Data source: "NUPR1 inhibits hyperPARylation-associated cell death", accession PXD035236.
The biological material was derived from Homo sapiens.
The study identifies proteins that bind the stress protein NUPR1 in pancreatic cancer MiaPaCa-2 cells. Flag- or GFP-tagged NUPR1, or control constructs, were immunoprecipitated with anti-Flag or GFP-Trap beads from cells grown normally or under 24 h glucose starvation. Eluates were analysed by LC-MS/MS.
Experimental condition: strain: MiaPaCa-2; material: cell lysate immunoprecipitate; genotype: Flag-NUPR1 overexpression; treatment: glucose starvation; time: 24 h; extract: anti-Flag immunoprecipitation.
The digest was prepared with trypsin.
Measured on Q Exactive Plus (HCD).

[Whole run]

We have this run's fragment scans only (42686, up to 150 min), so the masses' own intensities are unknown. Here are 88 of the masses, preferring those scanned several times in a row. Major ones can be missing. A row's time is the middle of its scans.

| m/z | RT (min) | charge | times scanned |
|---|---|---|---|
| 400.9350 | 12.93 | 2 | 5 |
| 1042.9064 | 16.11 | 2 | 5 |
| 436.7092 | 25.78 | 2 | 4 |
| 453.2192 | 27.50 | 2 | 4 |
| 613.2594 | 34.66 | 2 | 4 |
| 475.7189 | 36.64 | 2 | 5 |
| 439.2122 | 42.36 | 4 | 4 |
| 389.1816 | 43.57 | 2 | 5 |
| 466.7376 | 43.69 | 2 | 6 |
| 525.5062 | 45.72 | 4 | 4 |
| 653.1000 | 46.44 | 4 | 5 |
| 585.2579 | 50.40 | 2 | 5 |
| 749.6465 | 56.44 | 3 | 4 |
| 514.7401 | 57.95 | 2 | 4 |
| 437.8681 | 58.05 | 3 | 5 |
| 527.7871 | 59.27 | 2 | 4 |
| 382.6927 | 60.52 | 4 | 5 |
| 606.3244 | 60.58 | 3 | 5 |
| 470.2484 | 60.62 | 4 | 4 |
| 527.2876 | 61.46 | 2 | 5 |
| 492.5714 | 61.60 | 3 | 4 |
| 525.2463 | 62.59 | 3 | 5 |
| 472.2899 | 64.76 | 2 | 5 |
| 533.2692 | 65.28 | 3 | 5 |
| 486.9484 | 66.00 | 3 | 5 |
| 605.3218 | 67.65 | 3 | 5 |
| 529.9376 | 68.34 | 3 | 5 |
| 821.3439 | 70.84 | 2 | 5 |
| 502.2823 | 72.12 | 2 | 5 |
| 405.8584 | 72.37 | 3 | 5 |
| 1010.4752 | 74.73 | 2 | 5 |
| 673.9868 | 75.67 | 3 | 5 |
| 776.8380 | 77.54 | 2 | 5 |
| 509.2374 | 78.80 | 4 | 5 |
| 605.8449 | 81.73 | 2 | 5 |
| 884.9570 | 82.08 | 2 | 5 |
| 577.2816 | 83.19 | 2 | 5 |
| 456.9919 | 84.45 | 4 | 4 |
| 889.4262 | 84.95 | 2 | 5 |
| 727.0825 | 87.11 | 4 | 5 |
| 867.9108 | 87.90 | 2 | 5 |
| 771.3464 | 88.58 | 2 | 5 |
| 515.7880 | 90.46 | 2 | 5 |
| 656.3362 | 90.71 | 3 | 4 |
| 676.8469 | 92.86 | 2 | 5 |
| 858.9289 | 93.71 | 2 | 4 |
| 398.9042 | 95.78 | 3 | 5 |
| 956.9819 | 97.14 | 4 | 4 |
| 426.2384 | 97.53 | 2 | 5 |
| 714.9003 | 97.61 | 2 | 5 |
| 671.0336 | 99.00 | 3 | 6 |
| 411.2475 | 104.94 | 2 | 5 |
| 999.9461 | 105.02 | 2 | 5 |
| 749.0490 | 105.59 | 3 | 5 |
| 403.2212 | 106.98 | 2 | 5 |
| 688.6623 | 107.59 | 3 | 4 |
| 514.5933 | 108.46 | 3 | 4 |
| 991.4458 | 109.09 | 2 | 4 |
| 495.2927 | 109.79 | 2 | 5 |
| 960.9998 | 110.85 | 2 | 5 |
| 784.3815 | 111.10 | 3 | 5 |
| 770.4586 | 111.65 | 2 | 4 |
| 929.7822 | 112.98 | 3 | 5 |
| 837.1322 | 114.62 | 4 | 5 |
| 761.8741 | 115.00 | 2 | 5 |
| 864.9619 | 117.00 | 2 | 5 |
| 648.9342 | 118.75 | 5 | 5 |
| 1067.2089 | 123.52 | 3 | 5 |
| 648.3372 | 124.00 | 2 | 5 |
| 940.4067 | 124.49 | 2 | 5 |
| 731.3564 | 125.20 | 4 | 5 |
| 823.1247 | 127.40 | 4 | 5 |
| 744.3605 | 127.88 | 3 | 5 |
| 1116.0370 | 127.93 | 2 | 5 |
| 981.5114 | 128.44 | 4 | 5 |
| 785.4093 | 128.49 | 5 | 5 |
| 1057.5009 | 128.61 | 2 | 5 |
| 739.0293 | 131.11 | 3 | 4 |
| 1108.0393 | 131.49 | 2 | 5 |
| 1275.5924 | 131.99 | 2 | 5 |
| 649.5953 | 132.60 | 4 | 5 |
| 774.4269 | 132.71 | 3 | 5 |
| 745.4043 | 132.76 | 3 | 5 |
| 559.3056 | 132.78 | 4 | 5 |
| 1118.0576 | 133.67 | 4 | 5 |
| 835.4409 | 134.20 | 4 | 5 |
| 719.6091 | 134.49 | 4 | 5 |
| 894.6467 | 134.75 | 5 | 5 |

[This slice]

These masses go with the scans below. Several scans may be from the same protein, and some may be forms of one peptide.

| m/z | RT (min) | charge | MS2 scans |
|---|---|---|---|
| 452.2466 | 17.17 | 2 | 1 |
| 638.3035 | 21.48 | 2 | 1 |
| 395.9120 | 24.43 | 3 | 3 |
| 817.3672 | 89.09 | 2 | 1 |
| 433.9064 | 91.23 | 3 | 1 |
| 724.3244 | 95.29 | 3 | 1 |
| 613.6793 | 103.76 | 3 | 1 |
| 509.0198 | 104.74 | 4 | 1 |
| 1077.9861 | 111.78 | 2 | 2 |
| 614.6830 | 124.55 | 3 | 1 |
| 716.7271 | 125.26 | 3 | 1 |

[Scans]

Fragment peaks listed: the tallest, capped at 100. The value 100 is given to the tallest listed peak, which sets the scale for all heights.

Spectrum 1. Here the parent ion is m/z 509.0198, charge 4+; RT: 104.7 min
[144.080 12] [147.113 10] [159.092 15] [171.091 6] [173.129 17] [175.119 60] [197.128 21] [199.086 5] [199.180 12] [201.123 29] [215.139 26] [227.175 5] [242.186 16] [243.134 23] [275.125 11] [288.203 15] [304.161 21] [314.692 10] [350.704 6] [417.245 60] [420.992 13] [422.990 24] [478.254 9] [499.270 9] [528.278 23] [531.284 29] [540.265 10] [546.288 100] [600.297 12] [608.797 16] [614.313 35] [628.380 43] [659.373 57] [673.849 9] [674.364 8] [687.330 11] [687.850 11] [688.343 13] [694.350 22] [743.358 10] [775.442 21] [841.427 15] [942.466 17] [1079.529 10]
Ion assignments: 175.119 is y1, 304.161 is y2, 417.245 is y3, 546.288 is y4, 659.373 is y5, 242.186 is b2, 614.313 is b5, 743.358 is b6, 687.850 is b11²⁺, 528.278 is y4-H2O, 215.139 is internal LE-CO, 243.134 is internal LE
Leading candidate: LKEENEKLNEFLELER
ID confidence: 99%
From: Cytospin-B (SPECC1, Q5M775)

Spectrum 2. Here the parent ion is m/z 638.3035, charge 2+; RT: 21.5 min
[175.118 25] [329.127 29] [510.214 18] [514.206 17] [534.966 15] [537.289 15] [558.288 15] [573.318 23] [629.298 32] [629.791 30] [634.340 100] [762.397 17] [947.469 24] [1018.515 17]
Ion assignments: 175.118 is y1, 537.289 is y4, 634.340 is y5, 762.397 is y6, 947.469 is y8, 1018.515 is y9, 558.288 is y10²⁺, 329.127 is b3, 514.206 is b5, 629.298 is p-H2O²⁺, 629.791 is p-NH3²⁺
Leading candidate: C(cam)PAGQQPPQHR
ID confidence: 99%
From: Neurabin-2 (PPP1R9B, Q96SB3)

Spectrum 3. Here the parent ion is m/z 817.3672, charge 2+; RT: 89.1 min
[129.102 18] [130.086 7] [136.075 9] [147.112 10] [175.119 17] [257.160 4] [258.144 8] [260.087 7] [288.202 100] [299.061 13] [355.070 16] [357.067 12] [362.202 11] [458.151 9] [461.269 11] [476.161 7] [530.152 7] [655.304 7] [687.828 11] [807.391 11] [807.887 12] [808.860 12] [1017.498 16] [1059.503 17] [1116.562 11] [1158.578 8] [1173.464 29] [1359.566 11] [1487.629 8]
Ion assignments: 147.112 is y1, 362.202 is y3, 461.269 is y4, 655.304 is y6, 1059.503 is y9, 1158.578 is y10, 687.828 is y12²⁺, 260.087 is b3, 476.161 is b5, 1173.464 is b11, 1359.566 is b13, 1487.629 is b14, 129.102 is y1-H2O, 130.086 is y1-NH3, 257.160 is y2-H2O, 258.144 is y2-NH3, 458.151 is b5-H2O, 808.860 is p-NH3²⁺, 136.075 is immonium Y
Leading candidate: SGDSEVYQLGDVSQK plus a sodium ion in place of a proton (+21.982 Da), site not determined
ID confidence: 90%
From: Single-stranded DNA-binding protein, mitochondrial (SSBP1, Q04837)

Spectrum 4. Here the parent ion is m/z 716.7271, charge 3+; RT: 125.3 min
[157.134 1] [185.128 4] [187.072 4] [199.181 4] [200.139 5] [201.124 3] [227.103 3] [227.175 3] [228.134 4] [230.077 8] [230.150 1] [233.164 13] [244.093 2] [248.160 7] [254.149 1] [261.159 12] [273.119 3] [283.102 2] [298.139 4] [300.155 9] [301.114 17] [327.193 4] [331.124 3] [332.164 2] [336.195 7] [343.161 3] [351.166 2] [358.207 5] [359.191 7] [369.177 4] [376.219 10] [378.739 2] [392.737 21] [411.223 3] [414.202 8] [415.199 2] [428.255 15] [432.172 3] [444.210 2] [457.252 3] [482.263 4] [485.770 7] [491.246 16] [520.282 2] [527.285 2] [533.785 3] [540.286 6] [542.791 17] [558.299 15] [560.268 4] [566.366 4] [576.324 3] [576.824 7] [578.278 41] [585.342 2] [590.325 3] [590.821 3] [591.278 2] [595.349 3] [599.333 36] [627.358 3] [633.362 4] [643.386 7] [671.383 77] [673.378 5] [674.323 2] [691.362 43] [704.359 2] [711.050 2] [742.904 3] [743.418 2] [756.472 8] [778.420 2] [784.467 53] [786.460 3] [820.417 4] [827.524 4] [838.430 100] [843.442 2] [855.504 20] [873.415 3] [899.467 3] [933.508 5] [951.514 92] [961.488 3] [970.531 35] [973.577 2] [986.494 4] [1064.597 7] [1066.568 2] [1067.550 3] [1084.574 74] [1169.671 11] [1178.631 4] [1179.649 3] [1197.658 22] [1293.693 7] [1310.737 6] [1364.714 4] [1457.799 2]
Ion assignments: 248.160 is y2, 376.219 is y3, 491.246 is y4, 578.278 is y5, 691.362 is y6, 838.430 is y7, 951.514 is y8, 1064.597 is y9, 1178.631 is y10, 1364.714 is y12, 457.252 is b4, 558.299 is b5, 671.383 is b6, 336.195 is b6²⁺, 784.467 is b7, 392.737 is b7²⁺, 855.504 is b8, 428.255 is b8²⁺, 970.531 is b9, 485.770 is b9²⁺, 1084.574 is b10, 542.791 is b10²⁺, 1197.658 is b11, 599.333 is b11²⁺, 1310.737 is b12, 1457.799 is b13, 230.150 is y2-H2O, 358.207 is y3-H2O, 359.191 is y3-NH3, 560.268 is y5-H2O, 820.417 is y7-H2O, 933.508 is y8-H2O, 540.286 is b5-H2O, 327.193 is b6-H2O²⁺, 1066.568 is b10-H2O, 1067.550 is b10-NH3, 533.785 is b10-H2O²⁺, 1179.649 is b11-H2O, 590.325 is b11-H2O²⁺, 590.821 is b11-NH3²⁺, 643.386 is a6, 756.472 is a7, 1169.671 is a11, 711.050 is p-NH3³⁺, 157.134 is internal IA-CO, 185.128 is internal IA, 187.072 is internal AD, 199.181 is internal II-CO, 200.139 is internal NI-CO, 201.124 is internal LS, 227.175 is internal II, 228.134 is internal NI, 230.077 is internal DN, 233.164 is internal IF-CO, 244.093 is internal DQ, 261.159 is internal IF, 300.155 is internal IAD, 301.114 is internal ADN, 331.124 is internal SDQ, 343.161 is internal DNI, 432.172 is internal SDQT, 444.210 is internal LSDQ
Leading candidate: RQATTIIADNIIFLSDQTK
ID confidence: 99%
From: Single-stranded DNA-binding protein, mitochondrial (SSBP1, Q04837)

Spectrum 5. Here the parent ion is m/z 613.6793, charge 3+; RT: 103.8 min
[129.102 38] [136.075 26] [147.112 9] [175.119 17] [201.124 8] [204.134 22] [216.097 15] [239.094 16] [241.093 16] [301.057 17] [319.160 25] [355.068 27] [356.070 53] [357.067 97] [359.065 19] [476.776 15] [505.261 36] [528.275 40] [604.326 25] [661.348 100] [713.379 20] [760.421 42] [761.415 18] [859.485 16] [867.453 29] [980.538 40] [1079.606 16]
Ion assignments: 147.112 is y1, 204.134 is y2, 319.160 is y3, 505.261 is y5, 604.326 is y6, 661.348 is y7, 760.421 is y8, 859.485 is y9, 713.379 is b7, 867.453 is b9, 980.538 is b10, 1079.606 is b11, 129.102 is y1-H2O
Leading candidate: IKDEVGAPGIVVGVSVDGK
ID confidence: 99%
From: Serine beta-lactamase-like protein LACTB, mitochondrial (LACTB, P83111)

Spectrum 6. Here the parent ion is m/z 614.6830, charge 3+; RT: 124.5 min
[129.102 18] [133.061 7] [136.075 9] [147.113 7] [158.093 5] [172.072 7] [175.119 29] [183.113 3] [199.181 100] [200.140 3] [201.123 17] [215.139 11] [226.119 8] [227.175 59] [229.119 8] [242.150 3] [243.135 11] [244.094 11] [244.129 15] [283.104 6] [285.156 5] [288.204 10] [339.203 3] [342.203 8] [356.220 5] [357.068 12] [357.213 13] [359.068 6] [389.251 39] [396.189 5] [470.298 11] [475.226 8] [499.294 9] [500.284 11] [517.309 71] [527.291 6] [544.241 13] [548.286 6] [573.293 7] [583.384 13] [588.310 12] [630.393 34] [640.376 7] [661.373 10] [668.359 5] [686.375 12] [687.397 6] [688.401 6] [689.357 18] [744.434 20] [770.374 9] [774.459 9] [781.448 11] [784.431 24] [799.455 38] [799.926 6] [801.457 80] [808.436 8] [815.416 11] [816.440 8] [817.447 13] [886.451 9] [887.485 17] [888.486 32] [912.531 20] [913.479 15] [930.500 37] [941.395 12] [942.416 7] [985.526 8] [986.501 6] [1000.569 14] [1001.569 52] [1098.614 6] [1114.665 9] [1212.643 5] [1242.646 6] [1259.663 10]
Ion assignments: 175.119 is y1, 288.204 is y2, 389.251 is y3, 517.309 is y4, 630.393 is y5, 744.434 is y6, 801.457 is y7, 930.500 is y8, 1259.663 is y11, 808.436 is y14²⁺, 227.175 is b2, 342.203 is b3, 470.298 is b4, 583.384 is b5, 799.455 is b7, 1098.614 is b10, 1212.643 is b11, 158.093 is y1-NH3, 499.294 is y4-H2O, 500.284 is y4-NH3, 784.431 is y7-NH3, 913.479 is y8-NH3, 799.926 is y14-NH3²⁺, 781.448 is b7-H2O, 199.181 is a2, 172.072 is internal GN, 183.113 is internal IS-H2O, 201.123 is internal IS, 215.139 is internal TL, 229.119 is internal LD, 242.150 is internal LQ, 243.135 is internal EL, 244.129 is internal DK, 285.156 is internal GNL, 357.213 is internal LDK
Leading candidate: LLDKISELEGNLQTLR
ID confidence: 99%
From: Neurabin-2 (PPP1R9B, Q96SB3)

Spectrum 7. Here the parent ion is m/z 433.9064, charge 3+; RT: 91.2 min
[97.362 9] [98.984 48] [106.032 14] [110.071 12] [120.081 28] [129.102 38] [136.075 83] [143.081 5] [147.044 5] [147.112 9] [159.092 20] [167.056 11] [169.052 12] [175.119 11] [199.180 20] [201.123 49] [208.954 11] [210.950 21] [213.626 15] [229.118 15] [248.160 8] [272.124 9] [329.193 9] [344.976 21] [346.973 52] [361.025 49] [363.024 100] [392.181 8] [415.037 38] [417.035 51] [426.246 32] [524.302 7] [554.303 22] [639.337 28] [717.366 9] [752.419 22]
Ion assignments: 175.119 is y1, 329.193 is y3, 426.246 is y4, 213.626 is y4²⁺, 554.303 is y6, 717.366 is y7, 143.081 is b2, 272.124 is b3, 136.075 is immonium Y
Leading candidate: AAEVLVYGAPPGR
ID confidence: 99%
From: Taperin (TPRN, Q4KMQ1)

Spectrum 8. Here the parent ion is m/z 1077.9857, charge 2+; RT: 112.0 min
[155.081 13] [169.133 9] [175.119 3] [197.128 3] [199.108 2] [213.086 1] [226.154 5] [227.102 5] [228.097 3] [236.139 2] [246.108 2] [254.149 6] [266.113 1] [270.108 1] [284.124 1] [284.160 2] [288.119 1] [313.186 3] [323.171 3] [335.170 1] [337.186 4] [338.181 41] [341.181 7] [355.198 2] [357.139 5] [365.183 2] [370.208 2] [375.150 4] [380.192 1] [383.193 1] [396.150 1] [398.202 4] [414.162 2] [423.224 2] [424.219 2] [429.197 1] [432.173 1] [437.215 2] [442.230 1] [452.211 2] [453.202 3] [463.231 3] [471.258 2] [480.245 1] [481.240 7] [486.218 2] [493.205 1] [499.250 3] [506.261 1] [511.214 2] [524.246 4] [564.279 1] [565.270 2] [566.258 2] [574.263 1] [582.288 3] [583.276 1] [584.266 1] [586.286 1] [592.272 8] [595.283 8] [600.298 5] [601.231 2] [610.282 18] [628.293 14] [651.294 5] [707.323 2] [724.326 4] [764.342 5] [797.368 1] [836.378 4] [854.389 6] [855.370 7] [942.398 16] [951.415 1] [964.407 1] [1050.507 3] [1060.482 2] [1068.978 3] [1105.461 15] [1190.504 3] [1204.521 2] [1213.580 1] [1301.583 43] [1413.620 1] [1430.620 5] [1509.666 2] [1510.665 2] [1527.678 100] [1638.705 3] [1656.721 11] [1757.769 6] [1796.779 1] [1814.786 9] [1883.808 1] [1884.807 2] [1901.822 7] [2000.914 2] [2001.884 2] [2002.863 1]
Ion assignments: 175.119 is y1, 338.181 is y2, 524.246 is y4, 595.283 is y5, 724.326 is y6, 855.370 is y7, 942.398 is y8, 1105.461 is y9, 1204.521 is y10, 1301.583 is y11, 651.294 is y11²⁺, 1430.620 is y12, 1527.678 is y13, 764.342 is y13²⁺, 1656.721 is y14, 1757.769 is y15, 1814.786 is y16, 1901.822 is y17, 951.415 is y17²⁺, 155.081 is b2, 254.149 is b3, 341.181 is b4, 398.202 is b5, 499.250 is b6, 628.293 is b7, 854.389 is b9, 1050.507 is b11, 1213.580 is b12, 1509.666 is y13-H2O, 1638.705 is y14-H2O, 1796.779 is y16-H2O, 1883.808 is y17-H2O, 1884.807 is y17-NH3, 236.139 is b3-H2O, 323.171 is b4-H2O, 380.192 is b5-H2O, 481.240 is b6-H2O, 610.282 is b7-H2O, 836.378 is b9-H2O, 226.154 is a3, 313.186 is a4, 370.208 is a5, 471.258 is a6, 600.298 is a7, 1068.978 is p-H2O²⁺, 169.133 is internal PV-CO, 197.128 is internal PV, 199.108 is internal EP-CO, 227.102 is internal EP, 228.097 is internal SGT-H2O, 246.108 is internal SGT, 270.108 is internal GTE-H2O, 284.160 is internal PVS, 288.119 is internal GTE, 375.150 is internal SGTE, 423.224 is internal PEPV, 442.230 is internal PVSGT, 586.286 is internal PEPVY, 1510.665 is y13-H2O M+1
Leading candidate: GPVSGTEPEPVYSMEAADYR
ID confidence: 99%
From: Src substrate cortactin (CTTN, Q14247)

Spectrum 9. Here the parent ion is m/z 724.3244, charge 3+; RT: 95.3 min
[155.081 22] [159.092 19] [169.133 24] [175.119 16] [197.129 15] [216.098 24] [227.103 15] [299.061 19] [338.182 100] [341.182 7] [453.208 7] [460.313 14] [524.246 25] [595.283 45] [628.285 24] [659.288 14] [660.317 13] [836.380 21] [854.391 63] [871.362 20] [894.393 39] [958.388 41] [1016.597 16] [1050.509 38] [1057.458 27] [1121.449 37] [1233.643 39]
Relative to scan 8, the neutral mass is about 15.99 Da heavier. Recurring here: that scan's b4, b7, b9, b11, y1, y2, y4 and y5. Moved by the same mass, divided by the ion's charge: that scan's y7 to 871.362, y8 to 958.388, y9 to 1121.449, y11²⁺ to 659.288.
Ion assignments: 175.119 is y1, 338.182 is y2, 453.208 is y3, 524.246 is y4, 595.283 is y5, 871.362 is y7, 958.388 is y8, 1121.449 is y9, 659.288 is y11²⁺, 155.081 is b2, 341.182 is b4, 628.285 is b7, 854.391 is b9, 1050.509 is b11, 894.393 is y8-CH4SO, 1057.458 is y9-CH4SO, 836.380 is b9-H2O, 169.133 is internal PV-CO, 197.129 is internal PV, 227.103 is internal EP
Leading candidate: GPVSGTEPEPVYSM(ox)EAADYR
ID confidence: 99%
From: Src substrate cortactin (CTTN, Q14247)

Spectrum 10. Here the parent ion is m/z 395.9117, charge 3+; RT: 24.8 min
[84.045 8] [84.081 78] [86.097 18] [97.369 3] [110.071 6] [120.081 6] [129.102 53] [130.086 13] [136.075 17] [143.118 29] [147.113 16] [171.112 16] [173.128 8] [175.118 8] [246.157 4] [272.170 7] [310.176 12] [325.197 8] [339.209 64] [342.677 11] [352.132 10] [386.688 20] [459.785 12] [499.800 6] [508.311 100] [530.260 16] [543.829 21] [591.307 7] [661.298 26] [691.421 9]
Ion assignments: 175.118 is y1, 272.170 is y2, 691.421 is y6, 459.785 is y8²⁺, 508.311 is y9²⁺, 339.209 is y9³⁺, 543.829 is y10²⁺, 171.112 is b2, 499.800 is y9-NH3²⁺, 143.118 is a2, 325.197 is internal PAR, 84.081 is immonium K-NH3
Leading candidate: VAPARPPPKPR
ID confidence: 99%
From: Neurabin-2 (PPP1R9B, Q96SB3)

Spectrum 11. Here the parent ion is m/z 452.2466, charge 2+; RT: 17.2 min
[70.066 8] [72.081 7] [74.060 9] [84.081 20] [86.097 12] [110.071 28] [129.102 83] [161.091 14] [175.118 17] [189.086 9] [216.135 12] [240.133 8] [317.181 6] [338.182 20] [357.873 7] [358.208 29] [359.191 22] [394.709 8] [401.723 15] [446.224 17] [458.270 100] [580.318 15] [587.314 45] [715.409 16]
Ion assignments: 175.118 is y1, 458.270 is y4, 587.314 is y5, 715.409 is y6, 358.208 is y6²⁺, 401.723 is y7²⁺, 189.086 is b2, 317.181 is b3, 446.224 is b4, 74.060 is a1, 161.091 is a2, 216.135 is internal SK, 70.066 is immonium P, 72.081 is immonium V, 84.081 is immonium K-NH3
Leading candidate: TSKEPVSR
ID confidence: 99%
From: AP-2 complex subunit alpha-1 (AP2A1, O95782)

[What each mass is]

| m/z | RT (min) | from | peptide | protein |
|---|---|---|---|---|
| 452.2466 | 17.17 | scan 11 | TSKEPVSR | AP2A1 |
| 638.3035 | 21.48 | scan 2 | C(cam)PAGQQPPQHR | PPP1R9B |
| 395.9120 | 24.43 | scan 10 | VAPARPPPKPR | PPP1R9B |
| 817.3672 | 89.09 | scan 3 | SGDSEVYQLGDVSQK + a sodium ion in place of a proton (+21.982 Da) (site open) | SSBP1 |
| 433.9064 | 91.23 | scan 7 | AAEVLVYGAPPGR | TPRN |
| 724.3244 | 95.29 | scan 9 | GPVSGTEPEPVYSM(ox)EAADYR | CTTN |
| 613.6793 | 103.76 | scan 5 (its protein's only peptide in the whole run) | IKDEVGAPGIVVGVSVDGK | LACTB (rests on one peptide) |
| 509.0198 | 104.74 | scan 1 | LKEENEKLNEFLELER | SPECC1 |
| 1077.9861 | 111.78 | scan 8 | GPVSGTEPEPVYSMEAADYR | CTTN |
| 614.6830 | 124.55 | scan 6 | LLDKISELEGNLQTLR | PPP1R9B |
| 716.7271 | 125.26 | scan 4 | RQATTIIADNIIFLSDQTK | SSBP1 |

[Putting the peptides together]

- Scans 2, 6 and 10: 3 peptides of Neurabin-2 (PPP1R9B, Q96SB3). These scans cover residues 272-293 and 797-812 of its 817 residues.
- Scans 3 and 4: 2 peptides of Single-stranded DNA-binding protein, mitochondrial (SSBP1, Q04837). These scans cover residues 67-81 and 127-145 of its 148 residues.